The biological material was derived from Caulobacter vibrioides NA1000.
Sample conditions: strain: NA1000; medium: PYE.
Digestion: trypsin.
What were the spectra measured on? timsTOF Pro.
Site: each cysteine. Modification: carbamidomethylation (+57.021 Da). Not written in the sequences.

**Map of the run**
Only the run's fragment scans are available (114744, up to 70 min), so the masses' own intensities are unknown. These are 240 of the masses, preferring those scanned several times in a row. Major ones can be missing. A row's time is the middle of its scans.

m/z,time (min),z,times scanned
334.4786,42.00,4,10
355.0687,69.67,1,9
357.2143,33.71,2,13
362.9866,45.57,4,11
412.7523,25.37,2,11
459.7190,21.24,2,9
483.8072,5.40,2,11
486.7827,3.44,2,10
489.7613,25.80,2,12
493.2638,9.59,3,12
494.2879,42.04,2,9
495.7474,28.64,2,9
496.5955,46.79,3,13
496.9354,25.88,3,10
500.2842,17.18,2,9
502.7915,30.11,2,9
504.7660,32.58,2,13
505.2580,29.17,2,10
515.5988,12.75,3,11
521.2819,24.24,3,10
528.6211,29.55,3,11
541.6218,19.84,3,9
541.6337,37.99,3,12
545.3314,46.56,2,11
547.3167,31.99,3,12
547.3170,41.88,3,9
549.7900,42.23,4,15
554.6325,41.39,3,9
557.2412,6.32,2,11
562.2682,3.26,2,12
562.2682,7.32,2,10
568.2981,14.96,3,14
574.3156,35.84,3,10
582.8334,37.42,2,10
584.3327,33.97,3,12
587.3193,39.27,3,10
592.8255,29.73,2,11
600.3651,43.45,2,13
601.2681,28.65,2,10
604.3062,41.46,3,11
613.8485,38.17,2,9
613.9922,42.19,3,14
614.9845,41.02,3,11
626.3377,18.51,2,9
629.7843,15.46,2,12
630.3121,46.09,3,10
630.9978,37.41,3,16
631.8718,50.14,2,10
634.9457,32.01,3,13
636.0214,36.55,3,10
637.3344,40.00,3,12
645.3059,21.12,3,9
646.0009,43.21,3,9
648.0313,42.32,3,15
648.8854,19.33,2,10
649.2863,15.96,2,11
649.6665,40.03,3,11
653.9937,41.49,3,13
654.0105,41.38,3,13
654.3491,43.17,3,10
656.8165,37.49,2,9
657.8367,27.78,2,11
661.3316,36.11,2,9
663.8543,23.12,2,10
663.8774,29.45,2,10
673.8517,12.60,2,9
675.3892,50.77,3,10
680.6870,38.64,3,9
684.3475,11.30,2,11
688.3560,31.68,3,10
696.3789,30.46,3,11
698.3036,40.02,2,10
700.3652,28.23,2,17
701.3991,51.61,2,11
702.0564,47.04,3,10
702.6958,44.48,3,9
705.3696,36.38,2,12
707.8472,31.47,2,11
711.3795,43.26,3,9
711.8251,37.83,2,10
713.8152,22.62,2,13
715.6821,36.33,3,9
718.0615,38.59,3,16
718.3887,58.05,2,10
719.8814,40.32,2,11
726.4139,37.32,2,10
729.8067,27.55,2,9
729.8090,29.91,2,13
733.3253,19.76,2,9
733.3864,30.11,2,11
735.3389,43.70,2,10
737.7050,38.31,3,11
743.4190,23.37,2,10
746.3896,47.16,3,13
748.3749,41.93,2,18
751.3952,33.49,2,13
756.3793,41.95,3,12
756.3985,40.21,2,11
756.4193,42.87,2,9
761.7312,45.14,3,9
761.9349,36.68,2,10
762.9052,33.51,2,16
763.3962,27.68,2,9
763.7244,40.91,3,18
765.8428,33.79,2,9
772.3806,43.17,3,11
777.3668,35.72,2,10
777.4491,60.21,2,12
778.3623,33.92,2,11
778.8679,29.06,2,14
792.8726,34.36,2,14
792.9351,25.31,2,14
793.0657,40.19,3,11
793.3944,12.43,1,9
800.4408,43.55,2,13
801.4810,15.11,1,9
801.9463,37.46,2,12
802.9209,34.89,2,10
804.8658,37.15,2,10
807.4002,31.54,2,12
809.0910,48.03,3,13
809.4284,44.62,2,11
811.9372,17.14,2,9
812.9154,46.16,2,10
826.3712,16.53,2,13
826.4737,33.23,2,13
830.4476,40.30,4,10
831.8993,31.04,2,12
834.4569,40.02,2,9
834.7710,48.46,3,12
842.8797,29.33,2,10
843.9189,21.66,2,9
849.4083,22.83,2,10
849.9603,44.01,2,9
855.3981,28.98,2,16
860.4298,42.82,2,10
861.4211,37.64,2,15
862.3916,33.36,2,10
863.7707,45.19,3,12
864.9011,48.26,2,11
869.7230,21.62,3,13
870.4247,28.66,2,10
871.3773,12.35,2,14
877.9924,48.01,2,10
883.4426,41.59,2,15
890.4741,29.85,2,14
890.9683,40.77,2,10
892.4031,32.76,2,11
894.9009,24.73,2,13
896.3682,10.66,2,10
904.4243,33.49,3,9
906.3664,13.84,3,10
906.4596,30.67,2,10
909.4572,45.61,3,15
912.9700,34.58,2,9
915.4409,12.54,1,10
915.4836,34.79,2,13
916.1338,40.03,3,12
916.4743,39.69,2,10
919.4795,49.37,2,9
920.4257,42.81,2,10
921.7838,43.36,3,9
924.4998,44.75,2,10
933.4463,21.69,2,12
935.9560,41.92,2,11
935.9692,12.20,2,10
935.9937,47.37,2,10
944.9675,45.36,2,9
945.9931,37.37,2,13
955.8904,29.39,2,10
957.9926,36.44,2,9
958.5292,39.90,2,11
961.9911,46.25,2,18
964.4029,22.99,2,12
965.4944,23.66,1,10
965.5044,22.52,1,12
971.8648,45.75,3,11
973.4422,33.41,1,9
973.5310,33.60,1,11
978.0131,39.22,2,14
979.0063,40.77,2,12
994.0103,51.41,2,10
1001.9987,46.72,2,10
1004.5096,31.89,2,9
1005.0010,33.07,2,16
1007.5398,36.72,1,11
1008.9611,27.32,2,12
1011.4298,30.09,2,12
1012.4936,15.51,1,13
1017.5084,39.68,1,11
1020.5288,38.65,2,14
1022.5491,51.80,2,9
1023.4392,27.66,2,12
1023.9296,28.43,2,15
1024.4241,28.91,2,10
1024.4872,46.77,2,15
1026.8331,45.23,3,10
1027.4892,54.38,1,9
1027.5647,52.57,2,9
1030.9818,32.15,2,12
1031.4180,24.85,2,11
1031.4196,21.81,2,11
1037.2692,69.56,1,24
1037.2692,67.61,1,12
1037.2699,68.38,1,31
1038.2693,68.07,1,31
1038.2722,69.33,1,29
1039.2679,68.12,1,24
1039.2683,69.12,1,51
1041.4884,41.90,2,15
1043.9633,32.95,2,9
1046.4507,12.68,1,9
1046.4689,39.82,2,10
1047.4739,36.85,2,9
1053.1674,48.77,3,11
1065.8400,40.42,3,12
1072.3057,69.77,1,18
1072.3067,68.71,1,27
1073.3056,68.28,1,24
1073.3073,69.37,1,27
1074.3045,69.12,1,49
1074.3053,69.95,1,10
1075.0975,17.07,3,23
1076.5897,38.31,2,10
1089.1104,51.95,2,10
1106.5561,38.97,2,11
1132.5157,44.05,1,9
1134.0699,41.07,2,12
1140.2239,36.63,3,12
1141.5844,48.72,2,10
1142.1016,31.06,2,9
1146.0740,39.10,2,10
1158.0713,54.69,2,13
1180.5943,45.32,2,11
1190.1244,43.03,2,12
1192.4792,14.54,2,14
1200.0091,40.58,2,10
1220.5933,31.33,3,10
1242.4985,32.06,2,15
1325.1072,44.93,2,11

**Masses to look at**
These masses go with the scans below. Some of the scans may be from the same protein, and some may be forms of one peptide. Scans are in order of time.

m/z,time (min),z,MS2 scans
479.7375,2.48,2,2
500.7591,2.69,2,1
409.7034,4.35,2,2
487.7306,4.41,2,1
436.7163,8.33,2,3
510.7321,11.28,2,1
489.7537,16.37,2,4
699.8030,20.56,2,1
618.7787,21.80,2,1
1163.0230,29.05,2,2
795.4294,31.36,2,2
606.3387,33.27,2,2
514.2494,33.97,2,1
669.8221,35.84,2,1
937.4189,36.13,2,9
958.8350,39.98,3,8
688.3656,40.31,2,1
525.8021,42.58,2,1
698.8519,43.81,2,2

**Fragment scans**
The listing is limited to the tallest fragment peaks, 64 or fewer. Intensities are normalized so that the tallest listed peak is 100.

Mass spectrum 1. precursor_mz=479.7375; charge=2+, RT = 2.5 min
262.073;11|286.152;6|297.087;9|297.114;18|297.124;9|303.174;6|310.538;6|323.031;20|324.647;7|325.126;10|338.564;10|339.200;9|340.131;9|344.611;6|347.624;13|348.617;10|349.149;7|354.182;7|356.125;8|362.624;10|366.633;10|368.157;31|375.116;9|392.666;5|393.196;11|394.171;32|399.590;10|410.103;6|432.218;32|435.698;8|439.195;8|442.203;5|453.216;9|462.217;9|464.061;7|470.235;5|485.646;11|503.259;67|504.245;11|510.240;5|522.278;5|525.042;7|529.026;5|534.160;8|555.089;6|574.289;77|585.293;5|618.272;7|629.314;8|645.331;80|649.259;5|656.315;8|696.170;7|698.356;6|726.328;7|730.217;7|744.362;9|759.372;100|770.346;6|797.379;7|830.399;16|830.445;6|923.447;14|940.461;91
Fragment ions:
* 303.174 = y3
* 432.218 = y4
* 503.259 = y5
* 574.289 = y6
* 645.331 = y7
* 759.372 = y8
* 830.399 = y9
* 297.124 = b3-NH3
* 368.157 = b4-NH3
* 439.195 = b5-NH3
* 510.240 = b6-NH3
* 286.152 = a3
Proposed peptide: QANAAAEGAR
Certainty: 99%
Source protein: Methyl-accepting chemotaxis protein (CCNA_01465, A0A0H3C800)

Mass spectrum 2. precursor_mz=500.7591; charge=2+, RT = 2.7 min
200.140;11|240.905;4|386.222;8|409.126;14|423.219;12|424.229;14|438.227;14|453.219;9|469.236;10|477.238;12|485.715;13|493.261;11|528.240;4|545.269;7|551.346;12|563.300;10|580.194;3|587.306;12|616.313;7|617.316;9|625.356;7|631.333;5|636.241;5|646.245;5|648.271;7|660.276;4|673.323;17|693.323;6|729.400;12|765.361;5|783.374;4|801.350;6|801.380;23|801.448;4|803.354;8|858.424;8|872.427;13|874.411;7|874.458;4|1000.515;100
Fragment ions:
* 545.269 = y5
* 616.313 = y6
* 673.323 = y7
* 801.380 = y9
* 872.427 = y10
* 200.140 = b2
* 528.240 = y5-NH3
* 783.374 = y9-H2O
* 1000.515 = p
Proposed peptide: KAGAGAPSADR
Certainty: 99%
Source protein: L-sorbosone dehydrogenase (CCNA_00817, A0A0H3C4N5)

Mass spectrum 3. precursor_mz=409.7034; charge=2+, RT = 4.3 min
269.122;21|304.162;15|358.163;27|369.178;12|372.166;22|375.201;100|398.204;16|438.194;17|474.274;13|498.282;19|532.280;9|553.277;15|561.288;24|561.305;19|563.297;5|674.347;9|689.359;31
Fragment ions:
* 304.162 = y2
* 375.201 = y3
* 474.274 = y4
* 561.305 = y5
* 689.359 = y6
Proposed peptide: EQSVAER
Certainty: 99%
Source protein: Methyl-accepting chemotaxis protein (CCNA_01465, A0A0H3C800)

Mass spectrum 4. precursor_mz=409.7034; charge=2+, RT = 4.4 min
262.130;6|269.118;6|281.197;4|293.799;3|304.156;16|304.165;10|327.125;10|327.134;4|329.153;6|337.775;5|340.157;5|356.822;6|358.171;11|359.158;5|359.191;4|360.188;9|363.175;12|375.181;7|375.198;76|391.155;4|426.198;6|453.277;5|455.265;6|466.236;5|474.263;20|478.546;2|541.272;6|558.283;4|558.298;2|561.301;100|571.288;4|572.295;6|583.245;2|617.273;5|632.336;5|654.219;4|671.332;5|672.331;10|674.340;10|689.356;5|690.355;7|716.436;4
Same precursor as scan 3 and at about the same time. Recurring here: that scan's y2, y3, y4, y5 and y6.
Fragment ions:
* 304.165 = y2
* 375.198 = y3
* 474.263 = y4
* 561.301 = y5
* 689.356 = y6
* 358.171 = y3-NH3
* 672.331 = y6-NH3
* 327.134 = b3-H2O
* 426.198 = b4-H2O
Proposed peptide: EQSVAER
Certainty: 99%
Source protein: Methyl-accepting chemotaxis protein (CCNA_01465, A0A0H3C800)

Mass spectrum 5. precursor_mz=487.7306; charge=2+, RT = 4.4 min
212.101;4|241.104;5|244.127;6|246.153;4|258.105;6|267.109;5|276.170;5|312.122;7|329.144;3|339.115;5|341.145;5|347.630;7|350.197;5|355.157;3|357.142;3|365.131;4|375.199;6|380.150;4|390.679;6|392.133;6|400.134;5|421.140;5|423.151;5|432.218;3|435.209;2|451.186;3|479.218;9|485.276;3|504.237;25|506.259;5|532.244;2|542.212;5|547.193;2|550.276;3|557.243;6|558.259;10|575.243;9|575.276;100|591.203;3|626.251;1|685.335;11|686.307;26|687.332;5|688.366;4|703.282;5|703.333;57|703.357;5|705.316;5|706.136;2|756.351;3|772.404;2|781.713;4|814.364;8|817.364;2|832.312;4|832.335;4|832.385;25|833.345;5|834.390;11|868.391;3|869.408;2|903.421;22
Fragment ions:
* 246.153 = y2
* 375.199 = y3
* 504.237 = y4
* 575.276 = y5
* 703.333 = y6
* 832.385 = y7
* 903.421 = y8
* 558.259 = y5-NH3
* 685.335 = y6-H2O
* 686.307 = y6-NH3
* 814.364 = y7-H2O
* 244.127 = a3
* 479.218 = p-NH3²⁺
* 258.105 = int(EQ)
* 329.144 = int(AEQ)
Proposed peptide: AAEQAEEAR
Certainty: 99%
Source protein: Methyl-accepting chemotaxis protein (CCNA_01465, A0A0H3C800)

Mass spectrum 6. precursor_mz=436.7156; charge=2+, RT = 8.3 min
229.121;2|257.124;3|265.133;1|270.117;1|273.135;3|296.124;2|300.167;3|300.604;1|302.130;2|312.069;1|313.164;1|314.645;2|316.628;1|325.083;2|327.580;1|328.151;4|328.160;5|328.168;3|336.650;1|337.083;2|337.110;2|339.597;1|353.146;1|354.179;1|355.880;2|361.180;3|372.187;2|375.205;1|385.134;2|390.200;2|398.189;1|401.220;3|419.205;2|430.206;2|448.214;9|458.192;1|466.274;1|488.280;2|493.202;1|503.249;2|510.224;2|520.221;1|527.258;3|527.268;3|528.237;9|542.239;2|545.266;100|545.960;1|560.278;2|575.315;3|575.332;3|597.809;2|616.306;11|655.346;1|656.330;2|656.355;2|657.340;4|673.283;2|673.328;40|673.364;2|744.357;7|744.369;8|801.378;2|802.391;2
Relative to scan 2, this peptide measures about 128.09 Da lighter. The peaks in common include scan 2's y5, y6, y7 and y9.
Fragment ions:
* 361.180 = y3
* 448.214 = y4
* 545.266 = y5
* 273.135 = y5²⁺
* 616.306 = y6
* 673.328 = y7
* 744.369 = y8
* 801.378 = y9
* 257.124 = b4
* 328.160 = b5
* 430.206 = y4-H2O
* 527.258 = y5-H2O
* 528.237 = y5-NH3
* 300.167 = a5
Proposed peptide: AGAGAPSADR
Certainty: 99%
Source protein: L-sorbosone dehydrogenase (CCNA_00817, A0A0H3C4N5)

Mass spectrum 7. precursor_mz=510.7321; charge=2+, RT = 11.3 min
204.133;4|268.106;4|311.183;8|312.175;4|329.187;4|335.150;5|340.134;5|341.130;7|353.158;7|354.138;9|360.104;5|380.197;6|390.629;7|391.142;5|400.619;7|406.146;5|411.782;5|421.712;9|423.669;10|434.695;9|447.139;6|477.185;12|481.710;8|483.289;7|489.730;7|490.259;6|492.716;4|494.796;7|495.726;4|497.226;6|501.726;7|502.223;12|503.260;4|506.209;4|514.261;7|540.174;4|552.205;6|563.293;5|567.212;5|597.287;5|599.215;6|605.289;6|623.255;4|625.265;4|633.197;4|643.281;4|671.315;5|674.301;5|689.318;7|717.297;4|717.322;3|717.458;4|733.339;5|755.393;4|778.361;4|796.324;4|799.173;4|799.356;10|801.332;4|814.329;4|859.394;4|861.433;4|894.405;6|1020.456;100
Fragment ions:
* 490.259 = y4
* 605.289 = y5
* 733.339 = y6
* 501.726 = p-H2O²⁺
* 502.223 = p-NH3²⁺
* 1020.456 = p
Proposed peptide: SEAQDLSDR
Certainty: 90%
Source protein: Methyl-accepting chemotaxis protein (CCNA_01465, A0A0H3C800)

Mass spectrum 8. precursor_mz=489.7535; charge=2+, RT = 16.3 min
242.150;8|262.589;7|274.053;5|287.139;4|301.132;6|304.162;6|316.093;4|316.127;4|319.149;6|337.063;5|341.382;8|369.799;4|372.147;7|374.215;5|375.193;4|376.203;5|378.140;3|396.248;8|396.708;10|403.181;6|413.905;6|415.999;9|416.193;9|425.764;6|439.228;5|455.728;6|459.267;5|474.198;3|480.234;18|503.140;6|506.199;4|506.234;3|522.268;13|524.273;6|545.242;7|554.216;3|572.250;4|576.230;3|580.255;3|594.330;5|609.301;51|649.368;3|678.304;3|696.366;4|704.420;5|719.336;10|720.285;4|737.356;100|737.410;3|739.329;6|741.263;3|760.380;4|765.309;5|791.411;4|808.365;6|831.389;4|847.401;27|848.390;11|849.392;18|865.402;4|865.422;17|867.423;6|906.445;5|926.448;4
Fragment ions:
* 304.162 = y2
* 522.268 = y4
* 609.301 = y5
* 737.356 = y6
* 865.422 = y7
* 242.150 = b2
* 287.139 = y2-NH3
* 847.401 = y7-H2O
* 848.390 = y7-NH3
* 439.228 = b4-H2O
Proposed peptide: LQQSFAER
Certainty: 99%
Source protein: Methyl-accepting chemotaxis protein (CCNA_01465, A0A0H3C800)

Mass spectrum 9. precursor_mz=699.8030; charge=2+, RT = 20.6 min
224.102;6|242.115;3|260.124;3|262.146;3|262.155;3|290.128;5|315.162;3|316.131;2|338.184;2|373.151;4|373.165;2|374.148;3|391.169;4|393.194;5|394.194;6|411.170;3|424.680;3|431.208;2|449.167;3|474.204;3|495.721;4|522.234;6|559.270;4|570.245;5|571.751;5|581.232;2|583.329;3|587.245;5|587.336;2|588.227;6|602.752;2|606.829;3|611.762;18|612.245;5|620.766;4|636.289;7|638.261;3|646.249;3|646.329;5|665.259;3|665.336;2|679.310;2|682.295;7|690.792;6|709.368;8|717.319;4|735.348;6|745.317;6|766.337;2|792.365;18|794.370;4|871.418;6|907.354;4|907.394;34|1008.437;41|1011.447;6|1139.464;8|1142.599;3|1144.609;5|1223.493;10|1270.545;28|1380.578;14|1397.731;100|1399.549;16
Fragment ions:
* 262.155 = y2
* 393.194 = y3
* 522.234 = y4
* 636.289 = y5
* 735.348 = y6
* 792.365 = y7
* 907.394 = y8
* 1008.437 = y9
* 1139.464 = y10
* 570.245 = y10²⁺
* 620.766 = y11²⁺
* 260.124 = b3
* 391.169 = b4
* 495.721 = y9-H2O²⁺
* 1223.493 = y11-NH3
* 611.762 = y11-H2O²⁺
* 612.245 = y11-NH3²⁺
* 242.115 = b3-H2O
* 373.151 = b4-H2O
* 474.204 = b5-H2O
* 646.249 = b7-H2O
* 745.317 = b8-H2O
* 690.792 = p-H2O²⁺
Proposed peptide: ASTMTDGVNEMSR
Certainty: 99%
Source protein: Methyl-accepting chemotaxis protein (CCNA_01465, A0A0H3C800)

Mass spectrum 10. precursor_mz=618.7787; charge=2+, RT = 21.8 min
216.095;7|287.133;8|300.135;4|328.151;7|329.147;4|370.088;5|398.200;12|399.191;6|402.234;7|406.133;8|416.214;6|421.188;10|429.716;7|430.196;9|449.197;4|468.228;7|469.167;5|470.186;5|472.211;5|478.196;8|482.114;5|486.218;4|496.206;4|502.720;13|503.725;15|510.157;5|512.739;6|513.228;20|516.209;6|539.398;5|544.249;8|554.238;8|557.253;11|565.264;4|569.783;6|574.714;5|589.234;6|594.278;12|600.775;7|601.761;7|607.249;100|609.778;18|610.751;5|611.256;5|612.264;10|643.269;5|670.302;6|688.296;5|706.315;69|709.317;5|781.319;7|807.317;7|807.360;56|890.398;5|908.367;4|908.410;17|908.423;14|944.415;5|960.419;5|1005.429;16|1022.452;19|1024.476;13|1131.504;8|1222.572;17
Fragment ions:
* 421.188 = y3
* 607.249 = y5
* 706.315 = y6
* 807.360 = y7
* 908.410 = y8
* 1022.452 = y9
* 329.147 = b3
* 430.196 = b4
* 589.234 = y5-H2O
* 688.296 = y6-H2O
* 890.398 = y8-H2O
* 1005.429 = y9-NH3
* 502.720 = y9-H2O²⁺
* 513.228 = b5-H2O
* 670.302 = b7-NH3
* 609.778 = p-H2O²⁺
* 216.095 = int(NT)
* 416.214 = int(VNTT)
Proposed peptide: DVNTTVGEMDR
Certainty: 99%
Source protein: Methyl-accepting chemotaxis protein (CCNA_01465, A0A0H3C800)

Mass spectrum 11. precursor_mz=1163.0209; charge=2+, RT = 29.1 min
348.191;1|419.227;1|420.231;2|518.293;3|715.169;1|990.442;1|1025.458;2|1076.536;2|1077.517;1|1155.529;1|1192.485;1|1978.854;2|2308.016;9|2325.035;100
Fragment ions:
* 1192.485 = y10
* 348.191 = b3
* 419.227 = b4
* 518.293 = b5
* 1076.536 = b11
* 2325.035 = p
Proposed peptide: LYAAVGSNSNVGENGMENEVDR
Certainty: 60%
Competing matches: anything else, 40%
Source protein: L-sorbosone dehydrogenase (CCNA_00817, A0A0H3C4N5), if the peptide is right

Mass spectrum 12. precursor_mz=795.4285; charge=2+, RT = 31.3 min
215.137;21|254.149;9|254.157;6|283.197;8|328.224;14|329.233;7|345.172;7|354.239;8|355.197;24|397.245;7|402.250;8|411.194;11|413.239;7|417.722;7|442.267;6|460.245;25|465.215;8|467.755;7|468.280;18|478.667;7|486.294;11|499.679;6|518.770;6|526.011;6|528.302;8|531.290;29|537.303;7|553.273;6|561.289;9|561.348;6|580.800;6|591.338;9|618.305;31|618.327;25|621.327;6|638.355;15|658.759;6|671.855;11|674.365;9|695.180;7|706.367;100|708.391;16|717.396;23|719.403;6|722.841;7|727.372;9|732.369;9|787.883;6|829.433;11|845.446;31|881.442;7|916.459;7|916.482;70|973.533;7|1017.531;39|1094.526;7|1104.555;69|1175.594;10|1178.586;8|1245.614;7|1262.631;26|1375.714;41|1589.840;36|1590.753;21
Fragment ions:
* 460.245 = y4
* 531.290 = y5
* 618.327 = y6
* 717.396 = y7
* 845.446 = y8
* 916.482 = y9
* 1017.531 = y10
* 1104.555 = y11
* 1175.594 = y12
* 1262.631 = y13
* 1375.714 = y14
* 215.137 = b2
* 328.224 = b3
* 486.294 = b5
* 674.365 = b7
* 1245.614 = y13-NH3
* 397.245 = b4-H2O
* 468.280 = b5-H2O
* 1589.840 = p
Proposed peptide: TLISASTAQVSAGVER
Certainty: 99%
Source protein: Methyl-accepting chemotaxis protein (CCNA_01465, A0A0H3C800)

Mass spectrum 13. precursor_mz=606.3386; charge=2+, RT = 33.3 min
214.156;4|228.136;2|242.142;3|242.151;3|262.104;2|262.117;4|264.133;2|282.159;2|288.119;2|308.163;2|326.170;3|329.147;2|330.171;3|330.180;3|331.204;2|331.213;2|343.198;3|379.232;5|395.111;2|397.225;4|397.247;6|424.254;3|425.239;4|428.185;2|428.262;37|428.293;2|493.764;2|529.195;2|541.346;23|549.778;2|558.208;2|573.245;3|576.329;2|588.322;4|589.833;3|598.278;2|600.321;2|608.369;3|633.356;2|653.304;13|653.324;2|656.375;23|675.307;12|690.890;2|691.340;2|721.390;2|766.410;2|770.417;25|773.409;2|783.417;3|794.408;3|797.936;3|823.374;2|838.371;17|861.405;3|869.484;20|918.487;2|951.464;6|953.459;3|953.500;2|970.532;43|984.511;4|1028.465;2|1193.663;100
Fragment ions: none
Proposed peptide: no reliable match

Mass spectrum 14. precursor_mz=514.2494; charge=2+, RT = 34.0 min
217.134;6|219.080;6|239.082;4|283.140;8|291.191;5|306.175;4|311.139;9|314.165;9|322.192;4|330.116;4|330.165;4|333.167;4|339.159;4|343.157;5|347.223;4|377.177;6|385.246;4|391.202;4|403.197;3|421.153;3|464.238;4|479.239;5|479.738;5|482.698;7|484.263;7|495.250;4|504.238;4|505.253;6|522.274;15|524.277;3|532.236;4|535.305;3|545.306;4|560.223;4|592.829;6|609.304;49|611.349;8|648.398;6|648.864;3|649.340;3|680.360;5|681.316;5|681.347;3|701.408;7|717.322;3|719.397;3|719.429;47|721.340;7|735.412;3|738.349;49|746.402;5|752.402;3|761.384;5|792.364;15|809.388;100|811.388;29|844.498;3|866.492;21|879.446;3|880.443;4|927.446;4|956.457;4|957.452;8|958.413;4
Fragment ions:
* 522.274 = y4
* 609.304 = y5
* 738.349 = y6
* 809.388 = y7
* 956.457 = y8
* 792.364 = y7-NH3
* 219.080 = int(SM)
Proposed peptide: AFAESMLMK
Certainty: 99%
Source protein: L-sorbosone dehydrogenase (CCNA_00817, A0A0H3C4N5)

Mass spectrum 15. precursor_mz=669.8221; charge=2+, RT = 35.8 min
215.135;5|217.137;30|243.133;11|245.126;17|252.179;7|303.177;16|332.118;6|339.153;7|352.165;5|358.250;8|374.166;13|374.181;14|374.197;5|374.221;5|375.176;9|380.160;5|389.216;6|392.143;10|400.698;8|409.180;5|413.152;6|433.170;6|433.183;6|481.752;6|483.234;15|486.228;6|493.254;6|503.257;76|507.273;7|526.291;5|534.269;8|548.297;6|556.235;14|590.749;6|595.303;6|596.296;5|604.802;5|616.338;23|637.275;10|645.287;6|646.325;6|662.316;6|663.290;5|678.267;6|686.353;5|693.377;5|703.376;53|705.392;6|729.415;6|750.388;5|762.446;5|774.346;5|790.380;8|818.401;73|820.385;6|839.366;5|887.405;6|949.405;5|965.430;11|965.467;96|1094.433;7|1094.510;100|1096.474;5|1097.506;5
Fragment ions:
* 303.177 = y2
* 374.221 = y3
* 503.257 = y4
* 616.338 = y5
* 703.376 = y6
* 818.401 = y7
* 965.467 = y8
* 483.234 = y8²⁺
* 1094.510 = y9
* 965.430 = b8
* 486.228 = y4-NH3
* 686.353 = y6-NH3
* 400.698 = y7-H2O²⁺
* 595.303 = y10-H2O²⁺
* 217.137 = a2
* 243.133 = int(IE)
* 392.143 = int(EFD)
Proposed peptide: MIEFDSIEAQR
Certainty: 99%
Source protein: Methyl-accepting chemotaxis protein (CCNA_01465, A0A0H3C800)

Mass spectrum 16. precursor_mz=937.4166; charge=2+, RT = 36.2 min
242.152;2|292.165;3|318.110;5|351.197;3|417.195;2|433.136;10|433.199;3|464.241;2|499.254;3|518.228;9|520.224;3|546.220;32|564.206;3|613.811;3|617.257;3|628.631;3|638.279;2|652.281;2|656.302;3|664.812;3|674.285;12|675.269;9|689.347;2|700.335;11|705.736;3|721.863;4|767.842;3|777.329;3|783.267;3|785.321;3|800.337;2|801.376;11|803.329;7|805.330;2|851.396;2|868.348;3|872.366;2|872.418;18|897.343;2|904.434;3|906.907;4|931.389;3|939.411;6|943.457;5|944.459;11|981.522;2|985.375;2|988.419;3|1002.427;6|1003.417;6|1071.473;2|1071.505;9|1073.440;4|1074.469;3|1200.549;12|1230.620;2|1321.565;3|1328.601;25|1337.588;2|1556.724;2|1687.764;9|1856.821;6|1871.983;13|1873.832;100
Fragment ions:
* 351.197 = y3
* 700.335 = y6
* 801.376 = y7
* 872.418 = y8
* 943.457 = y9
* 1071.505 = y10
* 1200.549 = y11
* 1328.601 = y12
* 664.812 = y12²⁺
* 1556.724 = y14
* 1687.764 = y15
* 318.110 = b3
* 433.136 = b4
* 546.220 = b5
* 674.285 = b6
* 803.329 = b7
* 931.389 = b8
* 1002.427 = b9
* 1073.440 = b10
* 1337.588 = b12
* 656.302 = y12-NH3²⁺
* 785.321 = b7-H2O
* 985.375 = b9-NH3
* 518.228 = a5
* 1873.832 = p
* 242.152 = int(IQ)
* 499.254 = int(IQEQ)
Proposed peptide: GEMDIQEQAATYDAFGK
Certainty: 99%
Source protein: Aa3 type cytochrome c oxidase subunit IV-related protein (CCNA_03415, A0A0H3CD18)

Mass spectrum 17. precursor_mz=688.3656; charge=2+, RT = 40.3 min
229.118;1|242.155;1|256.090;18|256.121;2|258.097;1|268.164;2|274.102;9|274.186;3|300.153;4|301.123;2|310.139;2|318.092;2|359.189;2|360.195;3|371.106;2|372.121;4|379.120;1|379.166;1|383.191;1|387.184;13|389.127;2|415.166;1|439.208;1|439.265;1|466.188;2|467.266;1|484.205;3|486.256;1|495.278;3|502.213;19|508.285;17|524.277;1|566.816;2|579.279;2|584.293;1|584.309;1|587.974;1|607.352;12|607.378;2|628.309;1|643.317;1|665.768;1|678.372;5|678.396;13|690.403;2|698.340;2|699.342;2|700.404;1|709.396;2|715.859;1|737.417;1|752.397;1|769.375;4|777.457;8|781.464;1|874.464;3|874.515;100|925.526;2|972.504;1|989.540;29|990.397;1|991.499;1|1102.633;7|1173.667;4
Fragment ions:
* 274.186 = y2
* 508.285 = y4
* 607.352 = y5
* 678.396 = y6
* 777.457 = y7
* 874.515 = y8
* 989.540 = y9
* 495.278 = y9²⁺
* 1102.633 = y10
* 1173.667 = y11
* 274.102 = b3
* 387.184 = b4
* 502.213 = b5
* 698.340 = b7
* 769.375 = b8
* 972.504 = y9-NH3
* 256.090 = b3-H2O
* 484.205 = b5-H2O
* 359.189 = a4
* 229.118 = int(LD)
* 268.164 = int(PVA)
* 300.153 = int(ALD)
* 383.191 = int(DPVA)
Proposed peptide: DSALDPVAVAYVR
Certainty: 99%
Source protein: Uncharacterized protein (CCNA_01973, A0A0H3CAT3)

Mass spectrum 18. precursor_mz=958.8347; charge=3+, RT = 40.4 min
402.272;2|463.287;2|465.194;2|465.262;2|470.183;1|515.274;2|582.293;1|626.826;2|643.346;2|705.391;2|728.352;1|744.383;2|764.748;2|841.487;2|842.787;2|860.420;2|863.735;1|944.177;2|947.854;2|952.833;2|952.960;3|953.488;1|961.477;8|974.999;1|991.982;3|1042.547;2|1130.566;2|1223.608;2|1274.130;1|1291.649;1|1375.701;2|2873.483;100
Fragment ions: none
Proposed peptide: no confident match

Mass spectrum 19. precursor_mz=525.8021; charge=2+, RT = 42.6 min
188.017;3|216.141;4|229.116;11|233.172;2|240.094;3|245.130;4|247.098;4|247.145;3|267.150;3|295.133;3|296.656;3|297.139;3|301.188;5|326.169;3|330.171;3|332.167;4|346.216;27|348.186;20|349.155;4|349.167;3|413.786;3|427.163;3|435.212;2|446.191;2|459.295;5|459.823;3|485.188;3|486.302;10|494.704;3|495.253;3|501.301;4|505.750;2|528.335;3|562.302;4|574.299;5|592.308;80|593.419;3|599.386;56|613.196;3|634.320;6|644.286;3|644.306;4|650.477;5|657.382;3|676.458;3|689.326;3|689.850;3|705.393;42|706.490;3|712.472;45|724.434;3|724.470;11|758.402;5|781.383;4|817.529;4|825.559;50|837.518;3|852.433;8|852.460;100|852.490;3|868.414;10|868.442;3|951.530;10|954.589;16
Fragment ions:
* 348.186 = y4
* 495.253 = y5
* 592.308 = y6
* 296.656 = y6²⁺
* 705.393 = y7
* 852.460 = y8
* 951.530 = y9
* 346.216 = b3
* 459.295 = b4
* 574.299 = y6-H2O
* 245.130 = int(PF)
* 247.145 = int(VF)
Proposed peptide: VVFIPFSGGK
Certainty: 99%
Source protein: L-sorbosone dehydrogenase (CCNA_00817, A0A0H3C4N5)

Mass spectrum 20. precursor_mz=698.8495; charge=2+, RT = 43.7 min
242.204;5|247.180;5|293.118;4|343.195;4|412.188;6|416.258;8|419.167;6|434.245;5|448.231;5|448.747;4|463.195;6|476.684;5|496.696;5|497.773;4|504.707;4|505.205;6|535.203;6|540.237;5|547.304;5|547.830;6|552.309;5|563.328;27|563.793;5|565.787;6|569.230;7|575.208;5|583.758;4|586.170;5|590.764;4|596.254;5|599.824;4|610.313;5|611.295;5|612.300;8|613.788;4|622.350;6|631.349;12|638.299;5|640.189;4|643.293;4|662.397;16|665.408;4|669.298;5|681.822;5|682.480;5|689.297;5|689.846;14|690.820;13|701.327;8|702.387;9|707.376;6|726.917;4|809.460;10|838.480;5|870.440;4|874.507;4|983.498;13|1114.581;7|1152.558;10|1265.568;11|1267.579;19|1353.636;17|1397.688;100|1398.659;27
Fragment ions: none
Proposed peptide: no reliable match

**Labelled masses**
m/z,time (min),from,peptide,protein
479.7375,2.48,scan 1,QANAAAEGAR,Methyl-accepting chemotaxis protein (A0A0H3C800)
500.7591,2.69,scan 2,KAGAGAPSADR,L-sorbosone dehydrogenase (A0A0H3C4N5)
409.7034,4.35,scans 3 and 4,EQSVAER,Methyl-accepting chemotaxis protein (A0A0H3C800)
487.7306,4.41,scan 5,AAEQAEEAR,Methyl-accepting chemotaxis protein (A0A0H3C800)
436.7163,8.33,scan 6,AGAGAPSADR,L-sorbosone dehydrogenase (A0A0H3C4N5)
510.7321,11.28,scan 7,SEAQDLSDR,Methyl-accepting chemotaxis protein (A0A0H3C800)
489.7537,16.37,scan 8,LQQSFAER,Methyl-accepting chemotaxis protein (A0A0H3C800)
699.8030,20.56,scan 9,ASTMTDGVNEMSR,Methyl-accepting chemotaxis protein (A0A0H3C800)
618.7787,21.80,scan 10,DVNTTVGEMDR,Methyl-accepting chemotaxis protein (A0A0H3C800)
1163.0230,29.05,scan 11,LYAAVGSNSNVGENGMENEVDR (uncertain),"L-sorbosone dehydrogenase (A0A0H3C4N5), if the peptide is right"
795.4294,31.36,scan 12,TLISASTAQVSAGVER,Methyl-accepting chemotaxis protein (A0A0H3C800)
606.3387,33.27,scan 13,not assigned,-
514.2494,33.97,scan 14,AFAESMLMK,L-sorbosone dehydrogenase (A0A0H3C4N5)
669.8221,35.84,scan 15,MIEFDSIEAQR,Methyl-accepting chemotaxis protein (A0A0H3C800)
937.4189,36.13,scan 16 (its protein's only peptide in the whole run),GEMDIQEQAATYDAFGK,Aa3 type cytochrome c oxidase subunit IV-related protein (A0A0H3CD18) (rests on one peptide)
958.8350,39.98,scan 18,not assigned,-
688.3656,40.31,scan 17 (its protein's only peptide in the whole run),DSALDPVAVAYVR,Uncharacterized protein (A0A0H3CAT3) (rests on one peptide)
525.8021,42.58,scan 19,VVFIPFSGGK,L-sorbosone dehydrogenase (A0A0H3C4N5)
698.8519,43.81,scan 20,not assigned,-

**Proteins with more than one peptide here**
- Scans 1, 3, 4, 5, 7, 8, 9, 10, 12 and 15: 9 peptides of Methyl-accepting chemotaxis protein (CCNA_01465, A0A0H3C800). These scans cover residues 1-11, 184-192, 203-209, 243-250, 276-288, 327-336, 421-436, 474-484 and 505-513 of its 531 residues.
- Scans 2, 6, 14 and 19: 4 peptides of L-sorbosone dehydrogenase (CCNA_00817, A0A0H3C4N5). These scans cover residues 113-132 and 382-391 of its 442 residues. Scan 11 may belong here too.